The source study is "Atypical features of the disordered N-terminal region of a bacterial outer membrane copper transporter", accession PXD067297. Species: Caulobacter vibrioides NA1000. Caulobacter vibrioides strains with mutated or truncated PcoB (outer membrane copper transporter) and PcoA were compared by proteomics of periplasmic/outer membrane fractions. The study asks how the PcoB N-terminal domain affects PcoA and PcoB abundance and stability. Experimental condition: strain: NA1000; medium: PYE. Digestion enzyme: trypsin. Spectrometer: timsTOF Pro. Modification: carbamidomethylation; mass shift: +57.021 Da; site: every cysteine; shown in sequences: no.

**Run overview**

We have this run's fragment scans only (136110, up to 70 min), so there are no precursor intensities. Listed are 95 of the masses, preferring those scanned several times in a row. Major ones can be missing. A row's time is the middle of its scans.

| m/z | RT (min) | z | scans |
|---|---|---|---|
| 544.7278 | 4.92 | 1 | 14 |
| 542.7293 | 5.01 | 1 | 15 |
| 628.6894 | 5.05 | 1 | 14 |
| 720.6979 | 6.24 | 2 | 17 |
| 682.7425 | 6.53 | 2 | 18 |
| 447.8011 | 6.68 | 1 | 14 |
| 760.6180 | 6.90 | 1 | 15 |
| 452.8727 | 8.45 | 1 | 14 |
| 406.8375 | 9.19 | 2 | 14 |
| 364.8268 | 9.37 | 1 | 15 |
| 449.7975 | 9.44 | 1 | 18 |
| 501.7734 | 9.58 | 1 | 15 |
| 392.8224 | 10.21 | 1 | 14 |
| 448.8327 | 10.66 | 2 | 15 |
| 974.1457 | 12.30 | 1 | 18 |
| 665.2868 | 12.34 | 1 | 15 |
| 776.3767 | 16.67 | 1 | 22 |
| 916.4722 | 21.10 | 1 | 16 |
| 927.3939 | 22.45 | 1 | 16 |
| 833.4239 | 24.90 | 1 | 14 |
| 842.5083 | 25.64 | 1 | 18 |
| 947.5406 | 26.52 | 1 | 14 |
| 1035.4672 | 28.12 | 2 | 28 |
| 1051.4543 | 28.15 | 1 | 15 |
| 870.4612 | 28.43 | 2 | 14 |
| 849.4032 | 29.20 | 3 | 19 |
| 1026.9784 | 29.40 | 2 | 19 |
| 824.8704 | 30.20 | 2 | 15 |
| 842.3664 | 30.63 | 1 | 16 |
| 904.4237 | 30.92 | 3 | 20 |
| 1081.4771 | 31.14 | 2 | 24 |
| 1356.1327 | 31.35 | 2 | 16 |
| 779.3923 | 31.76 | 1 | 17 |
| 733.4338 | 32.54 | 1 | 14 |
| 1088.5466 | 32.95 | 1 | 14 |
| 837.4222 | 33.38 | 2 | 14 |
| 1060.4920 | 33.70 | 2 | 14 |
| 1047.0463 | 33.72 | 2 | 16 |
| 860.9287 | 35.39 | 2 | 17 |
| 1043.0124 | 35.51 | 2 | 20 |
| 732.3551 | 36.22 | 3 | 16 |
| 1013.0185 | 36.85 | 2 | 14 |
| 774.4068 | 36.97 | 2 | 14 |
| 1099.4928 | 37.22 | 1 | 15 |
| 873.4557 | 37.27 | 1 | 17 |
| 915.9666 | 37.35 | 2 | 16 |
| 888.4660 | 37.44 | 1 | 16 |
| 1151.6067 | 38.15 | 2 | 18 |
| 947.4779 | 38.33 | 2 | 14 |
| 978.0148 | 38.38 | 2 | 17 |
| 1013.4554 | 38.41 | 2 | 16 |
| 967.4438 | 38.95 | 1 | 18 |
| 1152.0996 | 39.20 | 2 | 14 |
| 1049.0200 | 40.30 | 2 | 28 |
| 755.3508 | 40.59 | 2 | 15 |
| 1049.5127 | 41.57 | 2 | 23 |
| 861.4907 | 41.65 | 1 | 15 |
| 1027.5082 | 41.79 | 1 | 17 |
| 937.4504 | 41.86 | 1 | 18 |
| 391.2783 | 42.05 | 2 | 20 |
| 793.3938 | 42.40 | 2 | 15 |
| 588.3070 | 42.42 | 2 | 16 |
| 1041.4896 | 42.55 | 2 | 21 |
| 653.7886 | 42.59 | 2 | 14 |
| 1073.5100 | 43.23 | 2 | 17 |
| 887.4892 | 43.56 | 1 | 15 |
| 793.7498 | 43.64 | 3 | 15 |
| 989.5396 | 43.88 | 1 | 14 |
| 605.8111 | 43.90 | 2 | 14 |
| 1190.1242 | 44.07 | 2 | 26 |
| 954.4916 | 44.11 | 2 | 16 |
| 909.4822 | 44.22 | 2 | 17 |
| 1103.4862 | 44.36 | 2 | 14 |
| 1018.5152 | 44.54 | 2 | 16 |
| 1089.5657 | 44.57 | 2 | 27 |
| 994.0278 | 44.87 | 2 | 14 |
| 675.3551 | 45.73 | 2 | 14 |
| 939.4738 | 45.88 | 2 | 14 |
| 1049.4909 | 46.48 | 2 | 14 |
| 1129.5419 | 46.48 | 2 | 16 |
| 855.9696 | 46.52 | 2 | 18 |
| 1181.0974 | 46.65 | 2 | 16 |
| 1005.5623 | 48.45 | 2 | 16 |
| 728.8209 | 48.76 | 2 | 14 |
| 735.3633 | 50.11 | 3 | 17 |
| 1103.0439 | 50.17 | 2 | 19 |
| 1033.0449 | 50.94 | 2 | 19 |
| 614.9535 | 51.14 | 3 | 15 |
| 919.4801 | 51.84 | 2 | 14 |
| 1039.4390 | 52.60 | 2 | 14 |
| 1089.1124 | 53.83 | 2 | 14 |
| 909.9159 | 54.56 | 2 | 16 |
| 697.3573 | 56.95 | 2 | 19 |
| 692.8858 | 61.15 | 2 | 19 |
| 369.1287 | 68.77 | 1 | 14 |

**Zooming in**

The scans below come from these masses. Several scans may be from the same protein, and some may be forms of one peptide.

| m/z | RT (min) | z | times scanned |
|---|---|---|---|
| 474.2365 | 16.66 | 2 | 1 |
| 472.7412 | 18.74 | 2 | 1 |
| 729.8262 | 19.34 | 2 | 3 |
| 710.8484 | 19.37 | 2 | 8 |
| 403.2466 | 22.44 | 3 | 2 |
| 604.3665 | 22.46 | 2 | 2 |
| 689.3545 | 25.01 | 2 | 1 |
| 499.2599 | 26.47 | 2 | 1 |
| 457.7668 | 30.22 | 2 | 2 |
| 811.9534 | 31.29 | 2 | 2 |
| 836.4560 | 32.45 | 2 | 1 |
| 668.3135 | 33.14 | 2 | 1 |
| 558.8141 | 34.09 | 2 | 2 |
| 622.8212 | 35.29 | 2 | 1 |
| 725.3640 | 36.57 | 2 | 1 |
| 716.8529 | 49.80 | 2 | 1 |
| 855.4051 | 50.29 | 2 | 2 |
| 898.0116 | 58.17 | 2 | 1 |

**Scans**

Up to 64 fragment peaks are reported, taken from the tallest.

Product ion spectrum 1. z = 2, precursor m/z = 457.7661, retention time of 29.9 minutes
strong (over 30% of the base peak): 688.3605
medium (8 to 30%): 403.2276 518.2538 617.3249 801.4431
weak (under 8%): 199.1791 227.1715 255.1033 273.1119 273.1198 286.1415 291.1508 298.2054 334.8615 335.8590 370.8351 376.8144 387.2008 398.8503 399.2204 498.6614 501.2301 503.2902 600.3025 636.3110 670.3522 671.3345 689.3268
Peak labels:
y(3) 403.23
y(4) 518.25
y(5) 617.32
y(6) 688.36
y(7) 801.44
b(2) 227.17
y(2)-NH3 273.12
y(4)-NH3 501.23
y(5)-NH3 600.30
y(6)-H2O 670.35
y(6)-NH3 671.33
a(2) 199.18
int. LAVD 399.22
Rank 1: ILAVDIDR
How sure: 99%
Next best: -
From: Lipoprotein (CCNA_01373, A0A0H3C750)

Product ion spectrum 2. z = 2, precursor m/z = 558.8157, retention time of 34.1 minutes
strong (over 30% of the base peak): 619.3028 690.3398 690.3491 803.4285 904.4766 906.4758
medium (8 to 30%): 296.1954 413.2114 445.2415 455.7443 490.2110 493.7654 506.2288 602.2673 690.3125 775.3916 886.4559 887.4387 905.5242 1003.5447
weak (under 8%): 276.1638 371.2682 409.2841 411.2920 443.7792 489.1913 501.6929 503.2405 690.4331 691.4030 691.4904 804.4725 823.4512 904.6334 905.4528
Peak labels:
y(2) 276.16
y(4) 506.23
y(5) 619.30
y(6) 690.34
y(7) 803.43
y(8) 904.48
y(9) 1003.54
y(4)-NH3 489.19
y(5)-NH3 602.27
y(8)-H2O 886.46
y(8)-NH3 887.44
y(9)-NH3(2+) 493.77
b(3)-H2O 296.20
b(4)-H2O 409.28
b(8)-H2O 823.45
Rank 1: LVTLALDDTR
How sure: 99%
Next best: -
From: GntR-family transcriptional regulator (CCNA_01487, A0A0H3C875)

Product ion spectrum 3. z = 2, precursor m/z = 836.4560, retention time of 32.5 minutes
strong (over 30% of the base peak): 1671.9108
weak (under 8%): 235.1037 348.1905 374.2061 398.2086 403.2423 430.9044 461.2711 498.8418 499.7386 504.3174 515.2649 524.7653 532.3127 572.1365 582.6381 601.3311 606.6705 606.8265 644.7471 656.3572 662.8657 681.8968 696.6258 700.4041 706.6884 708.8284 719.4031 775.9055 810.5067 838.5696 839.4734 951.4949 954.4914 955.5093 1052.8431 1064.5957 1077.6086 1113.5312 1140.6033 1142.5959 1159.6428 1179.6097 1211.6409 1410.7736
Peak labels:
y(8) 839.47
y(9) 954.49
y(11) 1140.60
y(12) 1211.64
y(13)(2+) 662.87
y(14)(2+) 719.40
b(2) 235.10
b(3) 348.19
b(4) 461.27
b(5) 532.31
b(13)(2+) 656.36
b(14) 1410.77
b(6)-H2O 601.33
b(7)-H2O 700.40
a(5) 504.32
precursor 1671.91
Rank 1: SFIIASVDRPAPGVDK
How sure: 99%
Next best: -
From: Family 67 glycosyl hydrolase protein (CCNA_00578, A0A0H3C783)

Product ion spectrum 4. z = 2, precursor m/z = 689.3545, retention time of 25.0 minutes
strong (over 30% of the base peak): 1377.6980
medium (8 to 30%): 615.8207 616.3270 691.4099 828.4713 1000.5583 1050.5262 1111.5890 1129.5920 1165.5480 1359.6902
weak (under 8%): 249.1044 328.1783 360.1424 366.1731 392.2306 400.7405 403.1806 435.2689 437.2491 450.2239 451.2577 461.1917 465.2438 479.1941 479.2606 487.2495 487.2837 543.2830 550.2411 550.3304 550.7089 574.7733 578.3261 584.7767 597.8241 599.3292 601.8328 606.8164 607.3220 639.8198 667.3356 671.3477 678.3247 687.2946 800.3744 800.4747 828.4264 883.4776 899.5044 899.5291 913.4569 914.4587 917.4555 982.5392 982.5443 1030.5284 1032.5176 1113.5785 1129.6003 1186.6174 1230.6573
Peak labels:
y(2) 249.10
y(4) 479.19
y(5) 550.24
y(6) 687.29
y(7) 800.37
y(8) 913.46
y(9) 1050.53
y(10) 1165.55
y(11)(2+) 639.82
b(4) 465.24
b(5) 578.33
b(6) 691.41
b(7) 828.47
b(8) 899.50
b(9) 1000.56
b(10) 1129.60
b(11) 1230.66
b(11)(2+) 615.82
y(3)-H2O 360.14
y(4)-H2O 461.19
y(9)-H2O 1032.52
b(9)-H2O 982.54
b(10)-H2O 1111.59
b(11)-H2O(2+) 606.82
a(4) 437.25
a(5) 550.33
a(7) 800.47
precursor 1377.70
int. IDH 366.17
int. ATET 403.18
int. LLHA 435.27
int. IDHL 479.26
b(11)(2+)+i 616.33
Rank 1: VIDHLLHATETE
How sure: 99%
Next best: -
From: GntR-family transcriptional regulator (CCNA_02904, A0A0H3CAZ4)

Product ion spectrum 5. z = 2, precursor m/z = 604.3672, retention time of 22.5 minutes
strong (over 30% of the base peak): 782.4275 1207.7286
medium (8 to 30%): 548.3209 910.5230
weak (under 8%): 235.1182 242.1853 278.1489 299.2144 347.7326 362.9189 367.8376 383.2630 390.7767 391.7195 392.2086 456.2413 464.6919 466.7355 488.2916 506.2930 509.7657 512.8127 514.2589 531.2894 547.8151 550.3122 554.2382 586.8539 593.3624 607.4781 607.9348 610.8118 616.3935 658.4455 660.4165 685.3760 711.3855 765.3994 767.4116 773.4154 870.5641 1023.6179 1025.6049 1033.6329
Peak labels:
y(4) 548.32
y(5) 685.38
y(6) 782.43
y(6)(2+) 391.72
y(7) 910.52
y(8) 1023.62
b(6) 660.42
b(8) 870.56
b(9) 1033.63
y(4)-NH3 531.29
y(6)-NH3 765.40
precursor 1207.73
int. PH 235.12
int. IK 242.19
Rank 1: LAIKPHPIYR
How sure: 99%
Next best: -
From: DnaJ-class molecular chaperone (CCNA_02860, A0A0H3CBN0)

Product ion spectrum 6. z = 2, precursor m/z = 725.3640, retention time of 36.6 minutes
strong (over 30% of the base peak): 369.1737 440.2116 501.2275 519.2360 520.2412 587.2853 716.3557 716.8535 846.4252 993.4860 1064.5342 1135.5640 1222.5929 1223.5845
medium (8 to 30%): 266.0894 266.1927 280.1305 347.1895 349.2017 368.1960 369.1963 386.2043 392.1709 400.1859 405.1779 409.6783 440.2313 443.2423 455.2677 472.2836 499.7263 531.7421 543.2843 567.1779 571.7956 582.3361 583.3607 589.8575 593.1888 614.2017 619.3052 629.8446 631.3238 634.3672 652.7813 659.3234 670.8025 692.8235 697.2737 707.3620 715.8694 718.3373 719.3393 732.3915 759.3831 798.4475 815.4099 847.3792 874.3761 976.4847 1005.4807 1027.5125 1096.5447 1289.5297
Peak labels:
y(3) 347.19
y(5) 519.24
y(8) 846.43
y(9) 993.49
y(10) 1064.53
y(11) 1135.56
y(12) 1222.59
b(4) 386.20
b(7) 719.34
y(5)-H2O 501.23
b(4)-H2O 368.20
b(4)-NH3 369.17
b(5)-NH3 440.21
b(6)-NH3 587.29
precursor-H2O(2+) 716.36
precursor-NH3(2+) 716.85
int. AAFD 405.18
Rank 1: QVSAAFDIVGDAEK
How sure: 99%
Next best: -
From: DnaJ-class molecular chaperone (CCNA_02860, A0A0H3CBN0)

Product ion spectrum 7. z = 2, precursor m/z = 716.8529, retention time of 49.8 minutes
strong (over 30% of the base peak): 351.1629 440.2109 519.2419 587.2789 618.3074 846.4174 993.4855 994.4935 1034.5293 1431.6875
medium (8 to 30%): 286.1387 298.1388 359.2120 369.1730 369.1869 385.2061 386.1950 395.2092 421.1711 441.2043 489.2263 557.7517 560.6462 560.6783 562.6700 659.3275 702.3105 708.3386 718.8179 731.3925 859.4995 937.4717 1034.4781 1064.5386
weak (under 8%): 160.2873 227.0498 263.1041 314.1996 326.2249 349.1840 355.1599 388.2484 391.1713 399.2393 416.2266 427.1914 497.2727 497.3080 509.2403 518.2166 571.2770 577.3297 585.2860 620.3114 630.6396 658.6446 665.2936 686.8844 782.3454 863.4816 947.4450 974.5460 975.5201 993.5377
Relative to scan 6, this peptide measures about 17.02 Da lighter. Recurring here: scan 6's y(5), y(8), y(9) and y(10). Shifted by that mass: that scan's b(4) to 369.17, b(7) to 702.31.
Peak labels:
y(5) 519.24
y(6) 618.31
y(7) 731.39
y(8) 846.42
y(9) 993.49
y(10) 1064.54
b(3) 298.14
b(4) 369.17
b(5) 440.21
b(6) 587.28
b(7) 702.31
b(4)-H2O 351.16
precursor-NH3(2+) 708.34
int. FD 263.10
int. DIVG 385.21
y(9)+i 994.49
Rank 1: [Gln->pyro-Glu]-QVSAAFDIVGDAEK
How sure: 99%
Next best: -
From: DnaJ-class molecular chaperone (CCNA_02860, A0A0H3CBN0)

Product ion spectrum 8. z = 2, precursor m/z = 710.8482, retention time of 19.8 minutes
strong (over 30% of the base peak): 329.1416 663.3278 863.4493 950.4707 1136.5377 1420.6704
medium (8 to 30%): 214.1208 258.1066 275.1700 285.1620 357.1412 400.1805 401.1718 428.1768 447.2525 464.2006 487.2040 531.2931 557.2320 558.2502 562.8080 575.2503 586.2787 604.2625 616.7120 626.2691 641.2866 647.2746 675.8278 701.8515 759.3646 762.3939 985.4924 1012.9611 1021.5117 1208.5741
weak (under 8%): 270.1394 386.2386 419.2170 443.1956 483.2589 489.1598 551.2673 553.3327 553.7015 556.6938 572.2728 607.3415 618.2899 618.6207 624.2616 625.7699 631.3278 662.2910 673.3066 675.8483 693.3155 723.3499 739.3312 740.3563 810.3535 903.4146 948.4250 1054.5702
Peak labels:
y(5) 447.25
y(7) 663.33
y(8) 762.39
y(9) 863.45
y(10) 950.47
y(11) 1021.51
y(12) 1136.54
b(3) 214.12
b(5) 400.18
b(7) 558.25
b(8)-H2O 641.29
b(9)-H2O 740.36
int. AAD 258.11
int. AAAD 329.14
Rank 1: AAAADASTVTDAASAK
How sure: 99%
Next best: -
From: Lipoprotein (CCNA_03938, A0A0H3IXN5)

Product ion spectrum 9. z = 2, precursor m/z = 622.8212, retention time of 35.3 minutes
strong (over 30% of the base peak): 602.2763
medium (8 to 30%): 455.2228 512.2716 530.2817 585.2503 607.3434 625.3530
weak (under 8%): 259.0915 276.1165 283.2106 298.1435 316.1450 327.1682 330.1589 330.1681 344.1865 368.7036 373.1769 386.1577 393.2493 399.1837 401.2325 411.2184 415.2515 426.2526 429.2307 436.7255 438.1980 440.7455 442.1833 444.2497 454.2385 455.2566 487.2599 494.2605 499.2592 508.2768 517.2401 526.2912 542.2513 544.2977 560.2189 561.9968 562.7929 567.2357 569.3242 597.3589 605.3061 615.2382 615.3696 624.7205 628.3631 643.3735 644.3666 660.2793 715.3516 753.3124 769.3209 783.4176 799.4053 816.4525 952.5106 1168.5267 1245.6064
Peak labels:
y(2) 276.12
y(6) 602.28
y(7) 715.35
b(3) 330.17
b(4) 429.23
b(5) 530.28
b(6) 643.37
y(2)-NH3 259.09
y(6)-NH3 585.25
b(4)-H2O 411.22
b(5)-H2O 512.27
b(6)-H2O 625.35
a(6) 615.37
int. PTGA 327.17
int. PTGAQ 455.22
Rank 1: TIDVTIPTGAQE
How sure: 85%
Next best: -
From: DnaJ-class molecular chaperone (CCNA_02860, A0A0H3CBN0)

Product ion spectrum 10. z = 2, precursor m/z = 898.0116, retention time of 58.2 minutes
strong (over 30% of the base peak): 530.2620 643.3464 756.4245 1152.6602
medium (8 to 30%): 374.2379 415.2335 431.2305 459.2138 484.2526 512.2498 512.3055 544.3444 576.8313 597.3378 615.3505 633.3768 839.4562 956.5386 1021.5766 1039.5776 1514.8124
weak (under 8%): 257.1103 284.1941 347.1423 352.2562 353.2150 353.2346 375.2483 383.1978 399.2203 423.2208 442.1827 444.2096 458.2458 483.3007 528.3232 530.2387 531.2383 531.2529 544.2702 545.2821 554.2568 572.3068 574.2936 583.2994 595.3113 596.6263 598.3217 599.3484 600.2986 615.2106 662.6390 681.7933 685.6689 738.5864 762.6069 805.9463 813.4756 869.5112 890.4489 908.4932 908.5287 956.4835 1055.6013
Peak labels:
y(4) 374.24
y(6) 544.34
y(8) 756.42
y(9) 869.51
y(10) 956.54
y(11) 1055.60
y(12) 1152.66
y(12)(2+) 576.83
y(13)(2+) 633.38
y(16)(2+) 805.95
b(3) 284.19
b(4) 415.23
b(5) 530.26
b(6) 643.35
b(8) 839.46
b(10) 1039.58
b(5)-H2O 512.25
b(9)-H2O 908.49
b(10)-H2O 1021.58
a(6) 615.35
int. DAVL 399.22
Rank 1: ALVMDLPVSIPDAVLGGK
How sure: 90%
Next best: -
From: DnaJ-class molecular chaperone (CCNA_02860, A0A0H3CBN0)

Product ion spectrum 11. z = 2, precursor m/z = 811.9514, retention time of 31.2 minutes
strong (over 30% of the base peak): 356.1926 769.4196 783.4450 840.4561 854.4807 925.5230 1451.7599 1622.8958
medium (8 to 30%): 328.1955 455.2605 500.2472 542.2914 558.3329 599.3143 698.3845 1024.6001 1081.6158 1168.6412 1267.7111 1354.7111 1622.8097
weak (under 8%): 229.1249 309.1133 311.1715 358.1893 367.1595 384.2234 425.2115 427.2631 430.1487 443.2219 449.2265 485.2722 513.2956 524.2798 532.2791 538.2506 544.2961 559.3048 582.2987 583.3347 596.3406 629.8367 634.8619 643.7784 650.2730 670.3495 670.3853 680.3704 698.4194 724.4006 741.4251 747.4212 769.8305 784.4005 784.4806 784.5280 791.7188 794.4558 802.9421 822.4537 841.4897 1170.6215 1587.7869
Peak labels:
y(5) 558.33
y(8) 783.45
y(9) 854.48
y(10) 925.52
y(11) 1024.60
y(12) 1081.62
y(13) 1168.64
y(14) 1267.71
b(5) 356.19
b(6) 455.26
b(7) 542.29
b(8) 599.31
b(9) 698.38
b(10) 769.42
b(11) 840.46
b(7)-H2O 524.28
b(9)-H2O 680.37
b(11)-H2O 822.45
a(5) 328.20
a(6) 427.26
a(9) 670.39
a(10) 741.43
precursor-H2O(2+) 802.94
precursor 1622.90
int. GLNV 384.22
Rank 1: AGGAVVSGVAAPGAGLNVR
How sure: 90%
Next best: -
From: Lipoprotein (CCNA_01373, A0A0H3C750)
Probable second peptide in the scan: GDPPPGEGGIGGVYVPR (2+, m/z 812.41): b(4) 367.16, b(7) 650.27, y(14) 1354.71, y(15) 1451.76

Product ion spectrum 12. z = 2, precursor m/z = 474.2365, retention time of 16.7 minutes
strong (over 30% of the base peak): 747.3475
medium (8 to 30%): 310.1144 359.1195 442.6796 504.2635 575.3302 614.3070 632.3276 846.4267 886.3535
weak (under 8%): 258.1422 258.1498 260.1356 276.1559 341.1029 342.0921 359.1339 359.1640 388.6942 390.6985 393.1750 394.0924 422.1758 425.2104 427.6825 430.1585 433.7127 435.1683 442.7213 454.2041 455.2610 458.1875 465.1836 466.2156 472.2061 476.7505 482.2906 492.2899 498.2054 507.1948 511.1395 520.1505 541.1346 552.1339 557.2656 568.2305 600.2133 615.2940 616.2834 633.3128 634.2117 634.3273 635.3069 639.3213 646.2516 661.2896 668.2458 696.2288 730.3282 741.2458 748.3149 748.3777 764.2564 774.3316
Peak labels:
y(2) 276.16
y(4) 504.26
y(5) 632.33
y(6) 747.35
y(7) 846.43
y(2)-H2O 258.14
y(5)-H2O 614.31
y(5)-NH3 615.29
y(6)-NH3 730.33
int. DQD 359.12
int. VDQD 458.19
int. DQDL 472.21
Rank 1: TVDQDLEK
How sure: 99%
Next best: -
From: DnaJ-class molecular chaperone (CCNA_02860, A0A0H3CBN0)

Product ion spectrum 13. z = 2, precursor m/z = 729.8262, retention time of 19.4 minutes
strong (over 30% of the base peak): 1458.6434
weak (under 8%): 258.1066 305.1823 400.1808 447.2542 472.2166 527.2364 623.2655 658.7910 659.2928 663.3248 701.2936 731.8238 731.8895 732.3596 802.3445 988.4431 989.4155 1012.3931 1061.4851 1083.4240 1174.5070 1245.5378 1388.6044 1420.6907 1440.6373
Compared with scan 8, the neutral mass is about 37.96 Da heavier. Shared peaks include scan 8's b(5) and y(5). Moved by the same mass: scan 8's y(7) to 701.29, y(10) to 988.44, y(12) to 1174.51.
Peak labels:
y(3) 305.18
y(5) 447.25
y(7) 701.29
y(10) 988.44
y(12) 1174.51
y(13) 1245.54
y(13)(2+) 623.27
y(14)(2+) 658.79
b(5) 400.18
b(8) 659.29
b(11) 1012.39
b(12) 1083.42
precursor 1458.64
Rank 1: AAAADASTVTDAASAK, carrying a potassium ion in place of a proton (+37.956 Da) at an undetermined site
How sure: 90%
Next best: -
From: Lipoprotein (CCNA_03938, A0A0H3IXN5)

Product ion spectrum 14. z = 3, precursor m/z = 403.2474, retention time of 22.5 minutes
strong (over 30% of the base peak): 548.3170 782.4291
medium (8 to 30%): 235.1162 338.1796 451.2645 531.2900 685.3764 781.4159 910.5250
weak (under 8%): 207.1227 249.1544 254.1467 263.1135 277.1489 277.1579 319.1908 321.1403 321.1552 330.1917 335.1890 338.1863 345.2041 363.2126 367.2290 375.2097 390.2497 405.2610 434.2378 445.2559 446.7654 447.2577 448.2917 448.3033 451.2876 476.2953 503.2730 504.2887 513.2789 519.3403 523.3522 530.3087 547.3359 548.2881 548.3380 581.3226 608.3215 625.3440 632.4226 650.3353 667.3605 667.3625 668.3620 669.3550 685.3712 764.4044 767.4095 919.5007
Same neutral mass as scan 5, at another charge and at about the same time. Shared peaks include that scan's y(4), y(5), y(6) and y(7).
Peak labels:
y(2) 338.18
y(3) 451.26
y(4) 548.32
y(5) 685.38
y(6) 782.43
y(7) 910.53
b(5) 523.35
y(2)-NH3 321.16
y(3)-NH3 434.24
y(4)-H2O 530.31
y(4)-NH3 531.29
int. PH-CO 207.12
int. PH 235.12
int. KPH 363.21
int. PHPI 445.26
int. IKPH 476.30
Rank 1: LAIKPHPIYR
How sure: 99%
Next best: -
From: DnaJ-class molecular chaperone (CCNA_02860, A0A0H3CBN0)

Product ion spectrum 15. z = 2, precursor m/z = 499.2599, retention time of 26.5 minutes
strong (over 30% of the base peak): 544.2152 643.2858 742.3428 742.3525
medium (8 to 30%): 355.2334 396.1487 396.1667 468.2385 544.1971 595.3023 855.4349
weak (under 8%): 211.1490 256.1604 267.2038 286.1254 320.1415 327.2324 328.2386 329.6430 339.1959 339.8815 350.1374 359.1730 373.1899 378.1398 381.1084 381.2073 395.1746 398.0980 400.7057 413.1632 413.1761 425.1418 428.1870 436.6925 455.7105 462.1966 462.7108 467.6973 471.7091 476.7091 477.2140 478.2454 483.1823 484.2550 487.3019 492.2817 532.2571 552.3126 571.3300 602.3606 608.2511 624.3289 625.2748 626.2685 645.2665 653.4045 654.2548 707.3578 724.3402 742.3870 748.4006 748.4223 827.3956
Peak labels:
y(3) 413.18
y(4) 544.22
y(5) 643.29
y(6) 742.35
y(7) 855.43
b(4) 355.23
y(3)-NH3 396.15
y(5)-H2O 625.27
y(6)-H2O 724.34
int. VMQ 359.17
Rank 1: AALVVMQHE
How sure: 99%
Next best: -
From: GntR-family transcriptional regulator (CCNA_01487, A0A0H3C875)

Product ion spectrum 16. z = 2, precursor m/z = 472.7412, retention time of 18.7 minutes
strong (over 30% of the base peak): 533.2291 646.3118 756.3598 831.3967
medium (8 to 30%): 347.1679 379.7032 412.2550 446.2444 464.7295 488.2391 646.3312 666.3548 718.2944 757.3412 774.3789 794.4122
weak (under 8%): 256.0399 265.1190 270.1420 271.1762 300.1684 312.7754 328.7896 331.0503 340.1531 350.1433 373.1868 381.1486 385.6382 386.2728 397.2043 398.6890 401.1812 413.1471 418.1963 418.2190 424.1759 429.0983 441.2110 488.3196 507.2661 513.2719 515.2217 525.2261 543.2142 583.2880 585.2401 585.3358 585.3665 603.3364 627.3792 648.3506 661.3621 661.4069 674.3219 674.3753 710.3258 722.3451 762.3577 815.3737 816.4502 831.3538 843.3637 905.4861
Peak labels:
y(3) 347.17
y(4) 418.20
y(5) 533.23
y(6) 646.31
y(7) 774.38
y(8) 831.40
b(4) 412.26
y(4)-NH3 401.18
y(5)-H2O 515.22
y(7)-H2O 756.36
y(7)-NH3 757.34
a(3) 271.18
Rank 1: LGQIDADGR
How sure: 99%
Next best: -
From: DnaJ-class molecular chaperone (CCNA_02860, A0A0H3CBN0)

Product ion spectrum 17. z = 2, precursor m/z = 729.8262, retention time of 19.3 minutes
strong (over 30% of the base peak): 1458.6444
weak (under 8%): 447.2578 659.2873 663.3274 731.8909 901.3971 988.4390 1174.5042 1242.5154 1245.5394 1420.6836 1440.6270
Peak labels:
y(5) 447.26
y(9) 901.40
y(10) 988.44
y(12) 1174.50
y(13) 1245.54
precursor 1458.64
Rank 1: AAAADASTVTDAASAK + a potassium ion in place of a proton (+37.956 Da) (site open)
How sure: 40%
Next best: -
From: Lipoprotein (CCNA_03938, A0A0H3IXN5), if the peptide is right

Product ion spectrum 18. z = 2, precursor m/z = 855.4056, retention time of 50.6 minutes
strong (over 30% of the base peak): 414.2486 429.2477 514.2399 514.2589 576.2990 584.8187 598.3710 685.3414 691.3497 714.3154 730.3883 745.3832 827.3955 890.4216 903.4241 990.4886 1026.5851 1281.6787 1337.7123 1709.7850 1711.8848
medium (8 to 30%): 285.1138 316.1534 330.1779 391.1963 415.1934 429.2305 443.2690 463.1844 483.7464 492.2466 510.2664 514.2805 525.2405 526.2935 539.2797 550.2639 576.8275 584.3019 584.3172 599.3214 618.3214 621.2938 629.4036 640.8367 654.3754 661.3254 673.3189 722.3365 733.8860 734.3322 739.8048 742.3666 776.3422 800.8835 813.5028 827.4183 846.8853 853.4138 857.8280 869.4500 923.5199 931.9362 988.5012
Peak labels:
y(6) 514.28
y(9) 685.34
y(10) 742.37
b(3) 316.15
b(4) 429.23
b(5) 576.30
precursor-NH3(2+) 846.89
Rank 1: LSDLFGGMFGGGGPGGAGR
How sure: 75%
Next best: -
From: DnaJ-class molecular chaperone (CCNA_02860, A0A0H3CBN0), if the peptide is right

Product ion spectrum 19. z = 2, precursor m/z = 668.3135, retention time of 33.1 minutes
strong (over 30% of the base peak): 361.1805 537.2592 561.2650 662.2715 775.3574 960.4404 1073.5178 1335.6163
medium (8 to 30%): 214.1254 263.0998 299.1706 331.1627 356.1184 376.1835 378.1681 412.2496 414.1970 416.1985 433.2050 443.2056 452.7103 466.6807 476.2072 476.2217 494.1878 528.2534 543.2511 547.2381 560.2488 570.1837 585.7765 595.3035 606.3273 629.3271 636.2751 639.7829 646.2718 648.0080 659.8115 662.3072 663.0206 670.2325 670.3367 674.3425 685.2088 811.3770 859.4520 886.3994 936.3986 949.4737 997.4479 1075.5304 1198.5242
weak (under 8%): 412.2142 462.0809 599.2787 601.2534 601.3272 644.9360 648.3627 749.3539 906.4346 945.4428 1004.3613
Peak labels:
y(3) 361.18
y(4) 476.21
y(5) 547.24
y(6) 662.27
y(7) 775.36
y(9) 960.44
y(10) 1073.52
y(10)(2+) 537.26
b(2) 263.10
b(3) 376.18
b(4) 433.21
b(5) 561.27
b(6) 674.34
y(8)-NH3 886.40
y(8)-H2O(2+) 443.21
y(10)-H2O(2+) 528.25
b(5)-H2O 543.25
b(11)-H2O(2+) 585.78
precursor 1335.62
int. LGQ 299.17
int. LGQI 412.25
int. DLGQ 414.20
Rank 1: FDLGQIDADGRE
How sure: 99%
Next best: -
From: DnaJ-class molecular chaperone (CCNA_02860, A0A0H3CBN0)

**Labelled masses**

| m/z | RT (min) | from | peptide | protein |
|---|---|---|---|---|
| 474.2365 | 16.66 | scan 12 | TVDQDLEK | DnaJ-class molecular chaperone (A0A0H3CBN0) |
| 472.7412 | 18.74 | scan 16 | LGQIDADGR | DnaJ-class molecular chaperone (A0A0H3CBN0) |
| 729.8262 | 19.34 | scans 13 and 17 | AAAADASTVTDAASAK plus a potassium ion in place of a proton (+37.956 Da), site not determined | Lipoprotein (A0A0H3IXN5) |
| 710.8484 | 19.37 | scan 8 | AAAADASTVTDAASAK | Lipoprotein (A0A0H3IXN5) |
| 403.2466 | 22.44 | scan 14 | LAIKPHPIYR | DnaJ-class molecular chaperone (A0A0H3CBN0) |
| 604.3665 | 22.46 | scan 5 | LAIKPHPIYR | DnaJ-class molecular chaperone (A0A0H3CBN0) |
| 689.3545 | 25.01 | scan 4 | VIDHLLHATETE | GntR-family transcriptional regulator (A0A0H3CAZ4) |
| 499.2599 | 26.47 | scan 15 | AALVVMQHE | GntR-family transcriptional regulator (A0A0H3C875) |
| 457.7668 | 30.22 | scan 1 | ILAVDIDR | Lipoprotein (A0A0H3C750) |
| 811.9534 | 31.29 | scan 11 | AGGAVVSGVAAPGAGLNVR | Lipoprotein (A0A0H3C750) |
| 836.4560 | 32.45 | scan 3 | SFIIASVDRPAPGVDK | Family 67 glycosyl hydrolase protein (A0A0H3C783) |
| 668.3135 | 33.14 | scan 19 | FDLGQIDADGRE | DnaJ-class molecular chaperone (A0A0H3CBN0) |
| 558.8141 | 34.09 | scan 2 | LVTLALDDTR | GntR-family transcriptional regulator (A0A0H3C875) |
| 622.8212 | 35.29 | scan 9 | TIDVTIPTGAQE | DnaJ-class molecular chaperone (A0A0H3CBN0) |
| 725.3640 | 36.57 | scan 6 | QVSAAFDIVGDAEK | DnaJ-class molecular chaperone (A0A0H3CBN0) |
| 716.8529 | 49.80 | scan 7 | [Gln->pyro-Glu]-QVSAAFDIVGDAEK | DnaJ-class molecular chaperone (A0A0H3CBN0) |
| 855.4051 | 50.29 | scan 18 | LSDLFGGMFGGGGPGGAGR (uncertain) | DnaJ-class molecular chaperone (A0A0H3CBN0), if the peptide is right |
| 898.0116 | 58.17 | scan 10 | ALVMDLPVSIPDAVLGGK | DnaJ-class molecular chaperone (A0A0H3CBN0) |

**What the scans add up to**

- Scans 1 and 11: 2 peptides of Lipoprotein (CCNA_01373, A0A0H3C750). These scans cover residues 153-179 of its 268 residues.
- Scans 2 and 15: 2 peptides of GntR-family transcriptional regulator (CCNA_01487, A0A0H3C875). These scans cover residues 145-153 and 234-243 of its 248 residues.
- Scans 5, 6, 7, 9, 10, 12, 14, 16 and 19: 7 peptides of DnaJ-class molecular chaperone (CCNA_02860, A0A0H3CBN0). These scans cover residues 48-61, 65-76, 173-184, 208-217, 222-239 and 291-298 of its 314 residues. Scan 18 may belong here too.